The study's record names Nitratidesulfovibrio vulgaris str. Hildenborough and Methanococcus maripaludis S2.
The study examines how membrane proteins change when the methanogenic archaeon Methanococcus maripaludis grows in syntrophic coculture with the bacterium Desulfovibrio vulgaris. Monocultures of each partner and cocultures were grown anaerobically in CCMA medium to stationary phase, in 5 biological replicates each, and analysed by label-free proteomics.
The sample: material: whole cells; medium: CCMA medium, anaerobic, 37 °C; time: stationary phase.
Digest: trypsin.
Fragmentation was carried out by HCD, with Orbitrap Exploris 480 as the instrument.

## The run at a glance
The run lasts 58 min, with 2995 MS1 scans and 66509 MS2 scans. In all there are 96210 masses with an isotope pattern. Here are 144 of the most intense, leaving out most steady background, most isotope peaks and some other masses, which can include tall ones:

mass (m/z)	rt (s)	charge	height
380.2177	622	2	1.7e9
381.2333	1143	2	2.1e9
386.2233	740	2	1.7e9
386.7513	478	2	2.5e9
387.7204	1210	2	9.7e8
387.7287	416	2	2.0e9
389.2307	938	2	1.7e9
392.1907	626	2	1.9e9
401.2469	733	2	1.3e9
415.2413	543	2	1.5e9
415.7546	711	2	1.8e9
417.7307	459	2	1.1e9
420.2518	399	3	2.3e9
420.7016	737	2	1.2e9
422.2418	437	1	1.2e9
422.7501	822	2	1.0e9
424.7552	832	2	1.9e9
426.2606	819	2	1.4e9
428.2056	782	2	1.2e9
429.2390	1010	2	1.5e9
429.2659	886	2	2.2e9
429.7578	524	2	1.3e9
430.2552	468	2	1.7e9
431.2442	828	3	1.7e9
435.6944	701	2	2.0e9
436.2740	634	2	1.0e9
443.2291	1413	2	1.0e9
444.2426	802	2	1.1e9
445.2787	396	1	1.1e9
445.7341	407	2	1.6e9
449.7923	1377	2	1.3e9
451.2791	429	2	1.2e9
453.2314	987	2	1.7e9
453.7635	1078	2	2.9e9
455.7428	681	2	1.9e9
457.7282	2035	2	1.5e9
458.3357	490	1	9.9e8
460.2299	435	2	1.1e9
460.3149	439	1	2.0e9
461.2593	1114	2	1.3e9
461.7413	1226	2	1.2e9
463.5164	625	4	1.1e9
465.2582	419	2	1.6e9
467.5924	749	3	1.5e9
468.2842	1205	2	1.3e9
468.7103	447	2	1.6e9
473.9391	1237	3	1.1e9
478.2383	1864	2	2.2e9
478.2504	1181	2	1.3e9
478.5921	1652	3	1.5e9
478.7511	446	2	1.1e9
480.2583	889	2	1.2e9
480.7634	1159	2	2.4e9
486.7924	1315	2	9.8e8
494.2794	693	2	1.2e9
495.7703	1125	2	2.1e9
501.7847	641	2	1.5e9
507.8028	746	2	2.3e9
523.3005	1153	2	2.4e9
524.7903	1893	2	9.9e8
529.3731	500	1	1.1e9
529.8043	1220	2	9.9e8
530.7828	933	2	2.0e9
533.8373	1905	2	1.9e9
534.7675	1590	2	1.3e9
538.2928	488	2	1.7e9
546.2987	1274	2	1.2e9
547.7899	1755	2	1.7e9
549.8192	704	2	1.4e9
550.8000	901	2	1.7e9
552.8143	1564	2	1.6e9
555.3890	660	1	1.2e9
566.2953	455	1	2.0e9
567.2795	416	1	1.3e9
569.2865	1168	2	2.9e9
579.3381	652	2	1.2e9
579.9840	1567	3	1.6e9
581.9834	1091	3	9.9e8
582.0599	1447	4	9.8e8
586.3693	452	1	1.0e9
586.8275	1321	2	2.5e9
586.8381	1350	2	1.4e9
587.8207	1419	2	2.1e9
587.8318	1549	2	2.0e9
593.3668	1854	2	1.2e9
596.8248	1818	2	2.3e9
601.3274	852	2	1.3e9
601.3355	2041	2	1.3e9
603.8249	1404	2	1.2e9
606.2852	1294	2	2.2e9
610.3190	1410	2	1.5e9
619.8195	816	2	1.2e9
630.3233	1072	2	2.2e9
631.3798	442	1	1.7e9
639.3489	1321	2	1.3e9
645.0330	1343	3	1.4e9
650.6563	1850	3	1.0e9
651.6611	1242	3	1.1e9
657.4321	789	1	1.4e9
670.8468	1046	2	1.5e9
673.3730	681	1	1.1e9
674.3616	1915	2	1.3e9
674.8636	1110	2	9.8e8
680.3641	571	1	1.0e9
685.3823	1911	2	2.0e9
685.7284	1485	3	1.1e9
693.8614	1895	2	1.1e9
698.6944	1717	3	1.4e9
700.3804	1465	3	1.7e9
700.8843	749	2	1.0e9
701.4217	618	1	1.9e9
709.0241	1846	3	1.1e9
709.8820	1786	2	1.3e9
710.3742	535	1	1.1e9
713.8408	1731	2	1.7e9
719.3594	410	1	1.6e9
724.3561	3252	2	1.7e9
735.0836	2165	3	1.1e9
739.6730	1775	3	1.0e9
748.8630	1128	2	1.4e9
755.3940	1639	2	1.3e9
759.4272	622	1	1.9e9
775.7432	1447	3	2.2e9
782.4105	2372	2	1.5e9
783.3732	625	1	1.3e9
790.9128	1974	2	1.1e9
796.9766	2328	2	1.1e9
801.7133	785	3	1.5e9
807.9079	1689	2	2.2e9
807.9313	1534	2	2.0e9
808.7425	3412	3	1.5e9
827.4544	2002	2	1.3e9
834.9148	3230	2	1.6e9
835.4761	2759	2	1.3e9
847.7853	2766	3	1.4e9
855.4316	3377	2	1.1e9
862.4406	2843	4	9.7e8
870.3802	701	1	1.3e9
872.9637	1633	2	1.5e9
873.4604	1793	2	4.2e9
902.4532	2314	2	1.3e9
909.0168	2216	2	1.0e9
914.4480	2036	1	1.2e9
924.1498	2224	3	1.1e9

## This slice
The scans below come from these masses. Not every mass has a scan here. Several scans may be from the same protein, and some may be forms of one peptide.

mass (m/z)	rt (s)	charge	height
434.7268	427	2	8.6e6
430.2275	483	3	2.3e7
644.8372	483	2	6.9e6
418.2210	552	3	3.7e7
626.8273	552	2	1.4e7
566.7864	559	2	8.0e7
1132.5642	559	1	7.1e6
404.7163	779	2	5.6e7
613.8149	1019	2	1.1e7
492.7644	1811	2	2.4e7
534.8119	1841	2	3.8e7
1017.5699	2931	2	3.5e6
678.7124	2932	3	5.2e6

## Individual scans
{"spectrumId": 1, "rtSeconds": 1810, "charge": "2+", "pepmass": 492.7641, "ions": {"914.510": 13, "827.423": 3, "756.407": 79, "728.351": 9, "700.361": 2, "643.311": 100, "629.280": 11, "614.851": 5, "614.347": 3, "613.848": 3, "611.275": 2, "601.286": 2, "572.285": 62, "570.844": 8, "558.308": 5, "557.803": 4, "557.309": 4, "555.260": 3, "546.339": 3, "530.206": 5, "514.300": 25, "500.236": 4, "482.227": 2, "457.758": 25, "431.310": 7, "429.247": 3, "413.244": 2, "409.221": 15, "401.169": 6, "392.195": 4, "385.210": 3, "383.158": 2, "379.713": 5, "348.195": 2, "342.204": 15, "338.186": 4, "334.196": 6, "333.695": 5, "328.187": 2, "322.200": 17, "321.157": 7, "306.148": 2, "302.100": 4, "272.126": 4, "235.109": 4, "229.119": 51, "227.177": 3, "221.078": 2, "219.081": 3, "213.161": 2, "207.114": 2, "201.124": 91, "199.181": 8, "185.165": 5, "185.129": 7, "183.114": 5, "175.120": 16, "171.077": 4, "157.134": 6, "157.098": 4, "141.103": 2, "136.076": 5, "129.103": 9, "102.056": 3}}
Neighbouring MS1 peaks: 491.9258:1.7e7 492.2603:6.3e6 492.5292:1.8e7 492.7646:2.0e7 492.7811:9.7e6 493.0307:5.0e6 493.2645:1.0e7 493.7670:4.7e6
Annotated peaks:
y1: 175.120
y2: 338.186
y3: 409.221
y4: 572.285
y6: 756.407
b2: 229.119
b3: 342.204
b4: 413.244
y2-NH3: 321.157
y3-NH3: 392.195
y4-NH3: 555.260
a2: 201.124
LA-CO internal: 157.134
LA internal: 185.129
LL-CO internal: 199.181
AY-CO internal: 207.114
LL internal: 227.177
AY internal: 235.109
AYA internal: 306.148
LAY internal: 348.195
Imm-Y: 136.076
ID: DLLAYAYR - 99%
Source protein: Phenylacetate-coenzyme A ligase, putative (DVU_3253, Q726B2, Nitratidesulfovibrio vulgaris)
Another precursor seems to contribute: VGDEVEVVILGVDPDKKR (4+), giving b2 157.098, b3 272.126, b4 401.169, y3 431.310, b5 500.236, y4 546.339, b6 629.280, b7 728.351, b8 827.423, y8 914.510

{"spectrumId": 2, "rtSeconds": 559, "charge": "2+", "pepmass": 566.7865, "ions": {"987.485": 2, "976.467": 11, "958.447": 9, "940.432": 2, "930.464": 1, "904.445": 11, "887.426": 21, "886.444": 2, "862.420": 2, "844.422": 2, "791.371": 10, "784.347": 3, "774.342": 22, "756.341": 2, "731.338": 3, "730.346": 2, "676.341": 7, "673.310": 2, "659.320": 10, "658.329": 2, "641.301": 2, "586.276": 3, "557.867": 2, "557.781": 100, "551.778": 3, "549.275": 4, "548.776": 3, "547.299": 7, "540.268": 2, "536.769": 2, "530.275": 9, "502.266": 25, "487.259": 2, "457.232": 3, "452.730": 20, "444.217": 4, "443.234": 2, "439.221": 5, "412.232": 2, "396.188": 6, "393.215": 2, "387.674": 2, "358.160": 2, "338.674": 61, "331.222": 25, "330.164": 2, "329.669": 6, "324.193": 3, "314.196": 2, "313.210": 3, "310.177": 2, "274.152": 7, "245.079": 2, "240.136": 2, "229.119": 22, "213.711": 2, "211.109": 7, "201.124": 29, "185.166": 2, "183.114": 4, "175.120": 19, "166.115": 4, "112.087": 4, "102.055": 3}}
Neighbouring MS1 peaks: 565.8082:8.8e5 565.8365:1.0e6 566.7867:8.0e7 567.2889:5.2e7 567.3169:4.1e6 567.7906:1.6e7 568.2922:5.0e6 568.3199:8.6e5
Annotated peaks:
y1: 175.120
y2: 331.222
y4: 547.299
y4^2: 274.152
y5: 676.341
y5^2: 338.674
y6: 791.371
y6^2: 396.188
y7: 904.445
y7^2: 452.730
y8^2: 502.266
b2: 229.119
b4: 457.232
b5: 586.276
b6: 673.310
b8: 958.447
y2-H2O: 313.210
y2-NH3: 314.196
y3-NH3: 443.234
y4-NH3: 530.275
y5-H2O: 658.329
y5-NH3: 659.320
y5-H2O^2: 329.669
y5-NH3^2: 330.164
y6-NH3: 774.342
y6-NH3^2: 387.674
y7-H2O: 886.444
y7-NH3: 887.426
y7-NH3^2: 444.217
b2-H2O: 211.109
b3-H2O: 324.193
b4-H2O: 439.221
b7-H2O: 784.347
a1: 102.055
a2: 201.124
a8: 930.464
precursor-H2O^2: 557.781
DE internal: 245.079
LDE internal: 358.160
Imm-R-NH3: 112.087
ID: EVLDESERR - 99%
Source protein: Phenylacetate-coenzyme A ligase, putative (DVU_3253, Q726B2, Nitratidesulfovibrio vulgaris)

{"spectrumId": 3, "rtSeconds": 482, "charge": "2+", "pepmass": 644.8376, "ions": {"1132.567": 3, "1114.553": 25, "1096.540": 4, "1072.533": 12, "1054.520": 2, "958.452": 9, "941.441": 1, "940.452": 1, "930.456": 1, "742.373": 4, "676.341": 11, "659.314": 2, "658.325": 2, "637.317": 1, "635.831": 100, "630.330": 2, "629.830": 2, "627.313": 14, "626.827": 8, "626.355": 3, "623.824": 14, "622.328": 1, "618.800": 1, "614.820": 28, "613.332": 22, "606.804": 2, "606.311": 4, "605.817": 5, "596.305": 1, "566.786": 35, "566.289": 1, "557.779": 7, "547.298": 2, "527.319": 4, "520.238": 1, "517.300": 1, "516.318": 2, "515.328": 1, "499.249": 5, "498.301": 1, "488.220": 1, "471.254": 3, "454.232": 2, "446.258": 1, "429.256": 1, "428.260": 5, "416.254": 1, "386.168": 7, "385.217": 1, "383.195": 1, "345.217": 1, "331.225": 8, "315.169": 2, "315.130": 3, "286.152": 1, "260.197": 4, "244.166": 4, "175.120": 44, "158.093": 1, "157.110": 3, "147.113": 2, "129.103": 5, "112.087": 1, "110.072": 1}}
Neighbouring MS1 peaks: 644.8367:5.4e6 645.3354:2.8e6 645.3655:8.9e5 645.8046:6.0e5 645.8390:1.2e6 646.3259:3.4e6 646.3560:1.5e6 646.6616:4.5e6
Against scan 2, this peptide measures about 156.10 Da heavier. Recurring here: scan 2's y1, y2, y4 and y5. Shifted by that mass: that scan's b2 to 385.217 (b3 here), b4 to 613.332 (b5 here), b5 to 742.373 (b6 here), b8 to 1114.553 (b9 here).
Annotated peaks:
y1: 175.120
y2: 331.225
y4: 547.298
y5: 676.341
y9: 1132.567
y9^2: 566.786
b2: 286.152
b3: 385.217
b4: 498.301
b5: 613.332
b6: 742.373
b8: 958.452
b9: 1114.553
b9^2: 557.779
y1-H2O: 157.110
y1-NH3: 158.093
y5-H2O: 658.325
y5-NH3: 659.314
b5-NH3: 596.305
b8-H2O: 940.452
b9-H2O: 1096.540
a8: 930.456
precursor-H2O^2: 635.831
Imm-R-NH3: 112.087
ID: REVLDESERR - 99%
Source protein: Phenylacetate-coenzyme A ligase, putative (DVU_3253, Q726B2, Nitratidesulfovibrio vulgaris)

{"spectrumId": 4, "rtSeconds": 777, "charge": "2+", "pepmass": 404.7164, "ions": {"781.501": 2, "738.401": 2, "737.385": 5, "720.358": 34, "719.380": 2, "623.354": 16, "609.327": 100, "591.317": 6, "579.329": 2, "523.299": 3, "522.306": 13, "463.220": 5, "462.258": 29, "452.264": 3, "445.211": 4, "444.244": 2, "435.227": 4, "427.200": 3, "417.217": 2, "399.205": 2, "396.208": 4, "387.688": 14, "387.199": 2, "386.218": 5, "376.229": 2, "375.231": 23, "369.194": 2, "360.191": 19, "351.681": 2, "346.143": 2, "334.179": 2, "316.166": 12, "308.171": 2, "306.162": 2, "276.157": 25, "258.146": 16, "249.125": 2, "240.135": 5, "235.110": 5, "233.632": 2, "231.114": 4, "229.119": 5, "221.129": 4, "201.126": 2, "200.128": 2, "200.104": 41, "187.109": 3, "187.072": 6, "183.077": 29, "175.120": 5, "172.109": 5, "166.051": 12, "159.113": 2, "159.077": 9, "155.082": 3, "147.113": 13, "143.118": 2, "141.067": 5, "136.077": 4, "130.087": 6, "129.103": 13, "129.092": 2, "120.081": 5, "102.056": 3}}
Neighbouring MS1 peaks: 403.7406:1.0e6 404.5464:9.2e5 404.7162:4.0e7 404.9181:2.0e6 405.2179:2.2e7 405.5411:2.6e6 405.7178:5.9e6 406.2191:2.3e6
Annotated peaks:
y1: 147.113
y2: 276.157
y4: 462.258
y5: 609.327
y6: 737.385
y6^2: 369.194
b2: 200.104
y1-H2O: 129.103
y1-NH3: 130.087
y2-H2O: 258.146
y4-H2O: 444.244
y5-H2O: 591.317
y6-H2O: 719.380
y6-NH3: 720.358
y6-H2O^2: 360.191
b2-NH3: 183.077
a2: 172.109
SV-CO internal: 159.113
SV internal: 187.109
VE-CO internal: 201.126
VE internal: 229.119
FS internal: 235.110
FSV-H2O internal: 316.166
FSV internal: 334.179
FSVE internal: 463.220
Imm-E: 102.056
Imm-F: 120.081
ID: AQFSVEK - 99%
Source protein: Phenylacetate-coenzyme A ligase, putative (DVU_3253, Q726B2, Nitratidesulfovibrio vulgaris)

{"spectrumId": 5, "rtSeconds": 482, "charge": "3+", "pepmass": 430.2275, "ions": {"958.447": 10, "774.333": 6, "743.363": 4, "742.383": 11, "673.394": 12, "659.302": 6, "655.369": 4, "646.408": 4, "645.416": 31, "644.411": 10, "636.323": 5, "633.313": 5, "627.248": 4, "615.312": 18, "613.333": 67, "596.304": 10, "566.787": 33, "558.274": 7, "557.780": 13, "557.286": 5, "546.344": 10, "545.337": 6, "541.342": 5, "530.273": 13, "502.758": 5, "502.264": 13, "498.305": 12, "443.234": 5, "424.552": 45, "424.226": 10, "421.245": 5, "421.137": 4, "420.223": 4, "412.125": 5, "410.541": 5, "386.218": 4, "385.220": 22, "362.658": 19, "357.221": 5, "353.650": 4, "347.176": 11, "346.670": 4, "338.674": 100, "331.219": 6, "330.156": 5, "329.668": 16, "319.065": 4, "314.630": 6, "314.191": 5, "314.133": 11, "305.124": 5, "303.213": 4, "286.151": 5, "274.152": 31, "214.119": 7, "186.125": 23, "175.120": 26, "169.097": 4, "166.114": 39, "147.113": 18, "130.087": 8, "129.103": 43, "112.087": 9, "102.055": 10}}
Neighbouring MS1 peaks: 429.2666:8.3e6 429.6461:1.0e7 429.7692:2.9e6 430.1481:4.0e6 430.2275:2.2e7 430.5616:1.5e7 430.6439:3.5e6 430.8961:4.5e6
Same neutral mass as scan 3, at another charge and at about the same time. The peaks in common include scan 3's b4, b5, b6, b8, b9^2, y1, y2 and y9^2.
Annotated peaks:
y1: 175.120
y2: 331.219
y2^2: 166.114
y4^2: 274.152
y5^2: 338.674
y8^2: 502.264
y9^2: 566.787
b2: 286.151
b3: 385.220
b4: 498.305
b5: 613.333
b6: 742.383
b8: 958.447
b9^2: 557.780
y2-NH3: 314.191
y3-NH3: 443.234
y4-NH3: 530.273
y5-H2O^2: 329.668
y5-NH3^2: 330.156
y9-NH3^2: 558.274
b5-NH3: 596.304
precursor-H2O^3: 424.226
precursor-NH3^3: 424.552
Imm-E: 102.055
Imm-R-NH3: 112.087
ID: REVLDESERR - 99%
Source protein: Phenylacetate-coenzyme A ligase, putative (DVU_3253, Q726B2, Nitratidesulfovibrio vulgaris)

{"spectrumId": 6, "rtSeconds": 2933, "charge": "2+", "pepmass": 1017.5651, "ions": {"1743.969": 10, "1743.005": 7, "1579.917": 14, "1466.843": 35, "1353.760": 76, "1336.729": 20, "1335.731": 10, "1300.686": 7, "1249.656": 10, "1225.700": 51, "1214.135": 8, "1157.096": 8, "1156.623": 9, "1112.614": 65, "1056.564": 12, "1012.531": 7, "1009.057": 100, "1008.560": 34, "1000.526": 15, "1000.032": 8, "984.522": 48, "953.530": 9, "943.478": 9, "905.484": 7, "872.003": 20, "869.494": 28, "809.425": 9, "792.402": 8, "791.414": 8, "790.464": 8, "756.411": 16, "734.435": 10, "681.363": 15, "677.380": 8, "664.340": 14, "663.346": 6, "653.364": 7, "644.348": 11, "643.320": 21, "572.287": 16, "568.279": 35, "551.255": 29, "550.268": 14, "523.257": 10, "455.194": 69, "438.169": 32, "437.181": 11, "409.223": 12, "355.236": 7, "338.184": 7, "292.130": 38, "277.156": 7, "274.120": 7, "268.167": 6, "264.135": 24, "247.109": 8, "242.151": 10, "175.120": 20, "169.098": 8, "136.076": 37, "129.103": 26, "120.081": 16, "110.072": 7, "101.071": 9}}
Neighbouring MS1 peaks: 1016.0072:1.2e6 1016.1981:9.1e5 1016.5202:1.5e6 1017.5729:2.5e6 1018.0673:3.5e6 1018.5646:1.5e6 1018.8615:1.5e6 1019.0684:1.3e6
Relative to scan 1, the neutral mass is about 1049.60 Da heavier. Shared peaks include scan 1's y1, y2, y3, y4 and y6.
Annotated peaks:
y1: 175.120
y2: 338.184
y3: 409.223
y4: 572.287
y5: 643.320
y6: 756.411
y7: 869.494
y8: 984.522
y9: 1112.614
y10: 1225.700
y11: 1353.760
y11^2: 677.380
y12: 1466.843
y13: 1579.917
y13^2: 790.464
y14: 1743.005
y14^2: 872.003
y15^2: 953.530
b2: 292.130
b3: 455.194
b4: 568.279
b5: 681.363
b6: 809.425
y11-NH3: 1336.729
b2-H2O: 274.120
b3-H2O: 437.181
b3-NH3: 438.169
b4-H2O: 550.268
b4-NH3: 551.255
b5-H2O: 663.346
b5-NH3: 664.340
b6-H2O: 791.414
b6-NH3: 792.402
b7-NH3: 905.484
a1: 101.071
a2: 264.135
precursor-H2O^2: 1008.560
precursor-NH3^2: 1009.057
IQ internal: 242.151
YL internal: 277.156
LIQ internal: 355.236
Imm-Y: 136.076
ID: QYYLIQLKDLLAYAYR - 99%
Source protein: Phenylacetate-coenzyme A ligase, putative (DVU_3253, Q726B2, Nitratidesulfovibrio vulgaris)

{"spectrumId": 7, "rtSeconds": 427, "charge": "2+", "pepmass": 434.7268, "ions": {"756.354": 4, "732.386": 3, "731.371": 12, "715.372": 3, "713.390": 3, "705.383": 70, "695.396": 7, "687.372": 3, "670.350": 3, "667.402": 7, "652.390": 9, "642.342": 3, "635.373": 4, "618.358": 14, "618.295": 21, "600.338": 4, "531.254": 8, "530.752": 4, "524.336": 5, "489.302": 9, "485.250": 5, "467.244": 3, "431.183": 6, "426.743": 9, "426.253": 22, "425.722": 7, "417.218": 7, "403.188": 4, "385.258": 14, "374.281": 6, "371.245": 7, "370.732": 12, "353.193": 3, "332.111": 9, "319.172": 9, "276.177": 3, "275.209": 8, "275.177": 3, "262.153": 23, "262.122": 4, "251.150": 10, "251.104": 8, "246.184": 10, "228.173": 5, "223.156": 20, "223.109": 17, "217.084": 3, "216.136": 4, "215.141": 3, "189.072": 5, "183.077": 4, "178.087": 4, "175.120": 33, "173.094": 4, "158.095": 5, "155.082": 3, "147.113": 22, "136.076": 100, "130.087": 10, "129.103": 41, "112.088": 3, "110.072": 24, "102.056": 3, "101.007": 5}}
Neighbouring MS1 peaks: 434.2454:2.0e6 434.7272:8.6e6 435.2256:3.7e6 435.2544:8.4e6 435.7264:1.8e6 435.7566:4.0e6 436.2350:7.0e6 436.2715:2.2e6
Annotated peaks:
y1: 147.113
y2: 275.209
y3: 374.281
y4: 489.302
y6: 705.383
y6^2: 353.193
b2: 251.104
y1-H2O: 129.103
y1-NH3: 130.087
y5-H2O: 600.338
y6-H2O: 687.372
a2: 223.109
precursor-H2O^2: 425.722
SED internal: 332.111
Imm-E: 102.056
Imm-Y: 136.076
ID: YSEDVKK - 99%
Source protein: Phenylacetate-coenzyme A ligase, putative (DVU_3253, Q726B2, Nitratidesulfovibrio vulgaris)

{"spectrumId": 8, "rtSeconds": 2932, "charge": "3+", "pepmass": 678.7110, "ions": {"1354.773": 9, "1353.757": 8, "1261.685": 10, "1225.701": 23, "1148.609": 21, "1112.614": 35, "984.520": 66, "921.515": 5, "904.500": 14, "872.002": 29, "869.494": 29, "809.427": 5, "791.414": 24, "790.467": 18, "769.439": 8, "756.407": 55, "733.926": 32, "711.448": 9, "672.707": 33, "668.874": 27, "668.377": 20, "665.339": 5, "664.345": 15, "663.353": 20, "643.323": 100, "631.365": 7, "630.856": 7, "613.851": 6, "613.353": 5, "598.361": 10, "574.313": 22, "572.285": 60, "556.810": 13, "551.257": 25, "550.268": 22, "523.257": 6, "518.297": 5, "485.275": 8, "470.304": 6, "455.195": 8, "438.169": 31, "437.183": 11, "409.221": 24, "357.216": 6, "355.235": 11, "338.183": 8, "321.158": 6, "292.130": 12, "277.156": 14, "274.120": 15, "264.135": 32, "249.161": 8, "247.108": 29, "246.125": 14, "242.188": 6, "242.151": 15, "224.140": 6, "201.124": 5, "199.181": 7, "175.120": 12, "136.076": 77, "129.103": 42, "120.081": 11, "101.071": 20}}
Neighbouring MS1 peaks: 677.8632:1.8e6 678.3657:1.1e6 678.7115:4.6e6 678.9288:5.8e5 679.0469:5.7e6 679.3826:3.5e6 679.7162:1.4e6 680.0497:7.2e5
The same neutral mass as scan 6, in a different charge state and at about the same time. The peaks in common include that scan's y6, y7, y8, y9, y10, y11, y13^2 and y14^2.
Annotated peaks:
y1: 175.120
y2: 338.183
y3: 409.221
y4: 572.285
y5: 643.323
y6: 756.407
y7: 869.494
y8: 984.520
y9: 1112.614
y9^2: 556.810
y10: 1225.701
y10^2: 613.353
y11: 1353.757
y12^2: 733.926
y13^2: 790.467
y14^2: 872.002
b2: 292.130
b3: 455.195
b6: 809.427
y2-NH3: 321.158
y11-H2O^2: 668.377
y11-NH3^2: 668.874
b2-H2O: 274.120
b3-H2O: 437.183
b3-NH3: 438.169
b4-H2O: 550.268
b4-NH3: 551.257
b5-H2O: 663.353
b6-H2O: 791.414
b7-H2O: 904.500
b9-NH3: 1148.609
b9-H2O^2: 574.313
b10-NH3: 1261.685
b10-H2O^2: 630.856
a1: 101.071
a2: 264.135
precursor-H2O^3: 672.707
IQ internal: 242.151
LK internal: 242.188
YL-CO internal: 249.161
YL internal: 277.156
LIQ internal: 355.235
LKD internal: 357.216
QLKD internal: 485.275
YLIQ internal: 518.297
Imm-Y: 136.076
y10^2 isotope: 613.851
ID: QYYLIQLKDLLAYAYR - 99%
Source protein: Phenylacetate-coenzyme A ligase, putative (DVU_3253, Q726B2, Nitratidesulfovibrio vulgaris)

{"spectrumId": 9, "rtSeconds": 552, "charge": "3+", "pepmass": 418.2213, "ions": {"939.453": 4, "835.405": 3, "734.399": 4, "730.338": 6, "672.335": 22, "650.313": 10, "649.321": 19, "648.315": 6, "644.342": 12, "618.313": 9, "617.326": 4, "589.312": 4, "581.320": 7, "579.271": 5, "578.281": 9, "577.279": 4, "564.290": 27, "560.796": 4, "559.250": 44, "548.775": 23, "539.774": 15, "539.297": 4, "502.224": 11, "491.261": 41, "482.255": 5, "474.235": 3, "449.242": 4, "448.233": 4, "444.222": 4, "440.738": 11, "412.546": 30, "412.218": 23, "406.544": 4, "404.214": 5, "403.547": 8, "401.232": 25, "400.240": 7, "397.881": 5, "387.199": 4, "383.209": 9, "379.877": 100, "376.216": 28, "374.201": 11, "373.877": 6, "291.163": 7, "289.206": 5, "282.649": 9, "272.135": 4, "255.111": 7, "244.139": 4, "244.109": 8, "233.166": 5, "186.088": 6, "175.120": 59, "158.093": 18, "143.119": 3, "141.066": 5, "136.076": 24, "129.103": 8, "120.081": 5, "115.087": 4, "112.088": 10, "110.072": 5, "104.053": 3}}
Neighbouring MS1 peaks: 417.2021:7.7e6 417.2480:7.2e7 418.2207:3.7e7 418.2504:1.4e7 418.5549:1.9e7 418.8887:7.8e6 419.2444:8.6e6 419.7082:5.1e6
Annotated peaks:
y1: 175.120
y4: 581.320
y4^2: 291.163
y6^2: 376.216
y7^2: 440.738
y8^2: 491.261
y9^3: 379.877
b2: 272.135
b4: 502.224
b5: 559.250
b6: 672.335
b7: 835.405
b9^2: 539.774
y1-NH3: 158.093
y3-H2O: 400.240
y3-NH3: 401.232
y4-NH3: 564.290
y4-NH3^2: 282.649
y6-NH3: 734.399
y8-H2O^2: 482.255
y9-NH3^2: 560.796
b2-NH3: 255.111
a2: 244.139
a4: 474.235
a6: 644.342
precursor-H2O^3: 412.218
precursor-NH3^3: 412.546
RTE internal: 387.199
RTEG internal: 444.222
Imm-R-NH3: 112.088
Imm-Y: 136.076
ID: DRTEGIYSRR - 99%
Source protein: Phenylacetate-coenzyme A ligase, putative (DVU_3253, Q726B2, Nitratidesulfovibrio vulgaris)

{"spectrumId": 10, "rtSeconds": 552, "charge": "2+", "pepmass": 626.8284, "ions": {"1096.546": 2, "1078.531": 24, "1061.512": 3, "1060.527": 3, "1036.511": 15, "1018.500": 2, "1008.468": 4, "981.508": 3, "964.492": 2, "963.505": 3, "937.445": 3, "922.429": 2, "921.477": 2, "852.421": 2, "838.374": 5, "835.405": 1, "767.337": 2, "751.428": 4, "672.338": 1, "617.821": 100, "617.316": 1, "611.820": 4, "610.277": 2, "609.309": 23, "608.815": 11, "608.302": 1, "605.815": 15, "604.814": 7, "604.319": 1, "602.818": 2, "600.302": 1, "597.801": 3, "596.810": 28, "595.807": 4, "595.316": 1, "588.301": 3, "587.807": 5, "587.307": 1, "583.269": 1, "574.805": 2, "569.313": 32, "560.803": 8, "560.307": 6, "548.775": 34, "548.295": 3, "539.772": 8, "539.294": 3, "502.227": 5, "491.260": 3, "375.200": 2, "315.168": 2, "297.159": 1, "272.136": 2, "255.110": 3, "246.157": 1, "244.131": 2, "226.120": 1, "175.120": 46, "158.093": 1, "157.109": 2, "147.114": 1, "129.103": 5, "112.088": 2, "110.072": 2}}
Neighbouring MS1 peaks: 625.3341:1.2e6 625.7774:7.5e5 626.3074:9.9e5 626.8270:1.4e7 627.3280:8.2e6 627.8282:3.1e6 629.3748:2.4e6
The same neutral mass as scan 9, at another charge and at about the same time. The peaks in common include that scan's b2, b4, b6, b7, b9^2, y1 and y8^2.
Annotated peaks:
y1: 175.120
y6: 751.428
y8: 981.508
y8^2: 491.260
y9^2: 569.313
b2: 272.136
b4: 502.227
b6: 672.338
b7: 835.405
b8: 922.429
b9: 1078.531
b9^2: 539.772
y1-H2O: 157.109
y1-NH3: 158.093
y8-H2O: 963.505
y8-NH3: 964.492
y9-H2O^2: 560.307
y9-NH3^2: 560.803
b2-NH3: 255.110
b9-H2O: 1060.527
b9-NH3: 1061.512
precursor-H2O^2: 617.821
Imm-R-NH3: 112.088
ID: DRTEGIYSRR - 99%
Source protein: Phenylacetate-coenzyme A ligase, putative (DVU_3253, Q726B2, Nitratidesulfovibrio vulgaris)

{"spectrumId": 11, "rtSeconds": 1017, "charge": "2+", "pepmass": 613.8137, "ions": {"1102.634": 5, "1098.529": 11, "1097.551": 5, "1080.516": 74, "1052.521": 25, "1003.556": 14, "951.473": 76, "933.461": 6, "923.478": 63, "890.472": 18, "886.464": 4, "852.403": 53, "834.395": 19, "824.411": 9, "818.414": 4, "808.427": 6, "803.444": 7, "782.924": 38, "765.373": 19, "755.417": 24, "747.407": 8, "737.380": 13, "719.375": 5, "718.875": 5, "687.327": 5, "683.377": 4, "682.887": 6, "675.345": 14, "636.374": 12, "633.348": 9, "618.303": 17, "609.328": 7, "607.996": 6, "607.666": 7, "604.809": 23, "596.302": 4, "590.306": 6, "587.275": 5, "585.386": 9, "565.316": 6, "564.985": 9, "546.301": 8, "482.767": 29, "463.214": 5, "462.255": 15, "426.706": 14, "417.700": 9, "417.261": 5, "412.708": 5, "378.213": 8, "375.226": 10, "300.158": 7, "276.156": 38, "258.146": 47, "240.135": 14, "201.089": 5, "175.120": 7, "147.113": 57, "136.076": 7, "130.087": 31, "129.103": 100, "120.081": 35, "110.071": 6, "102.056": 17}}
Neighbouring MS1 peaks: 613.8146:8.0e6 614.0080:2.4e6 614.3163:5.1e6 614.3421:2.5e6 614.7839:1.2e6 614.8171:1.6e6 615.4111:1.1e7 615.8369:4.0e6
Against scan 4, the neutral mass is about 418.19 Da heavier. The peaks in common include scan 4's y1, y2, y4, y5 and y6. Moved by the same mass: that scan's b2 to 618.303 (b5 here).
Annotated peaks:
y1: 147.113
y2: 276.156
y3: 375.226
y4: 462.255
y5: 609.328
y6: 737.380
y7: 808.427
y8^2: 482.767
b5: 618.303
b6: 765.373
b7: 852.403
b7^2: 426.706
b8: 951.473
b9: 1080.516
y1-H2O: 129.103
y1-NH3: 130.087
y2-H2O: 258.146
y6-H2O: 719.375
b7-H2O: 834.395
b7-H2O^2: 417.700
b8-H2O: 933.461
a5: 590.306
a7: 824.411
a8: 923.478
a9: 1052.521
precursor-H2O^2: 604.809
Imm-E: 102.056
Imm-F: 120.081
ID: FDRAQFSVEK - 99%
Source protein: Phenylacetate-coenzyme A ligase, putative (DVU_3253, Q726B2, Nitratidesulfovibrio vulgaris)

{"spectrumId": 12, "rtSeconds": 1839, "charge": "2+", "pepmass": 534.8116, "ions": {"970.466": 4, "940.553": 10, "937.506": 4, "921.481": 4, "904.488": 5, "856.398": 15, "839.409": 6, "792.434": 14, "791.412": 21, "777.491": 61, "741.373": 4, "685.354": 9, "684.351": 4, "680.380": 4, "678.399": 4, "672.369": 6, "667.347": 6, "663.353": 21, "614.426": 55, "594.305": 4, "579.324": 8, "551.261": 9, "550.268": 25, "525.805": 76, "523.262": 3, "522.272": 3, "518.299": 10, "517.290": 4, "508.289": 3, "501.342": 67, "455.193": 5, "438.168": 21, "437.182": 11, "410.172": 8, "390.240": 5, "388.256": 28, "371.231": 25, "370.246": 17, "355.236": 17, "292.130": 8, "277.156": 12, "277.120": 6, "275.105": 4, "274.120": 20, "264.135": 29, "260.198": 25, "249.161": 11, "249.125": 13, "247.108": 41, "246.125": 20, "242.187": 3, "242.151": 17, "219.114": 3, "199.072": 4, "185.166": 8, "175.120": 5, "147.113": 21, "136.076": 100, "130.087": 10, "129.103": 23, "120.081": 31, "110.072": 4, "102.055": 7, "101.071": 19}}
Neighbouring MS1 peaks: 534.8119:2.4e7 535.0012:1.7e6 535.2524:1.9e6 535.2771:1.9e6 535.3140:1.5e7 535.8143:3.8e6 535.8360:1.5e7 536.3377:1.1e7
Compared with scan 8, this peptide measures about 965.50 Da lighter. Shared peaks include scan 8's b2 and b3. Shifted by that mass: that scan's y9 to 147.113 (y1 here), y10 to 260.198 (y2 here), y11 to 388.256 (y3 here).
Annotated peaks:
y1: 147.113
y2: 260.198
y3: 388.256
y4: 501.342
y5: 614.426
y6: 777.491
y7: 940.553
b2: 292.130
b3: 455.193
y1-H2O: 129.103
y1-NH3: 130.087
y2-H2O: 242.187
y3-H2O: 370.246
y3-NH3: 371.231
b2-H2O: 274.120
b2-NH3: 275.105
b3-H2O: 437.182
b3-NH3: 438.168
b4-H2O: 550.268
b5-H2O: 663.353
b6-H2O: 791.412
b7-H2O: 904.488
a1: 101.071
a2: 264.135
precursor-H2O^2: 525.805
IQ internal: 242.151
YL-CO internal: 249.161
YL internal: 277.156
LIQ internal: 355.236
YLI internal: 390.240
YLIQ internal: 518.299
Imm-Y: 136.076
ID: QYYLIQLK - 99%
Source protein: Phenylacetate-coenzyme A ligase, putative (DVU_3253, Q726B2, Nitratidesulfovibrio vulgaris)

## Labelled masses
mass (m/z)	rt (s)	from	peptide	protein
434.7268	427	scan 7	YSEDVKK	Phenylacetate-coenzyme A ligase, putative (Q726B2)
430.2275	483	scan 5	REVLDESERR	Phenylacetate-coenzyme A ligase, putative (Q726B2)
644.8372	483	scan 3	REVLDESERR	Phenylacetate-coenzyme A ligase, putative (Q726B2)
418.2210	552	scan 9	DRTEGIYSRR	Phenylacetate-coenzyme A ligase, putative (Q726B2)
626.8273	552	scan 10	DRTEGIYSRR	Phenylacetate-coenzyme A ligase, putative (Q726B2)
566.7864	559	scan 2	EVLDESERR	Phenylacetate-coenzyme A ligase, putative (Q726B2)
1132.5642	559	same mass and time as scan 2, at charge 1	EVLDESERR	Phenylacetate-coenzyme A ligase, putative (Q726B2)
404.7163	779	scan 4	AQFSVEK	Phenylacetate-coenzyme A ligase, putative (Q726B2)
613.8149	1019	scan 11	FDRAQFSVEK	Phenylacetate-coenzyme A ligase, putative (Q726B2)
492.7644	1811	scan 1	DLLAYAYR	Phenylacetate-coenzyme A ligase, putative (Q726B2)
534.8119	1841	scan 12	QYYLIQLK	Phenylacetate-coenzyme A ligase, putative (Q726B2)
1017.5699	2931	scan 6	QYYLIQLKDLLAYAYR	Phenylacetate-coenzyme A ligase, putative (Q726B2)
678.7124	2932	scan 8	QYYLIQLKDLLAYAYR	Phenylacetate-coenzyme A ligase, putative (Q726B2)

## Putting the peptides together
- Scans 1, 2, 3, 4, 5, 6, 7, 8, 9, 10, 11 and 12: 9 peptides of Phenylacetate-coenzyme A ligase, putative (DVU_3253, Q726B2, Nitratidesulfovibrio vulgaris). These scans cover residues 5-46 and 48-57 of its 421 residues.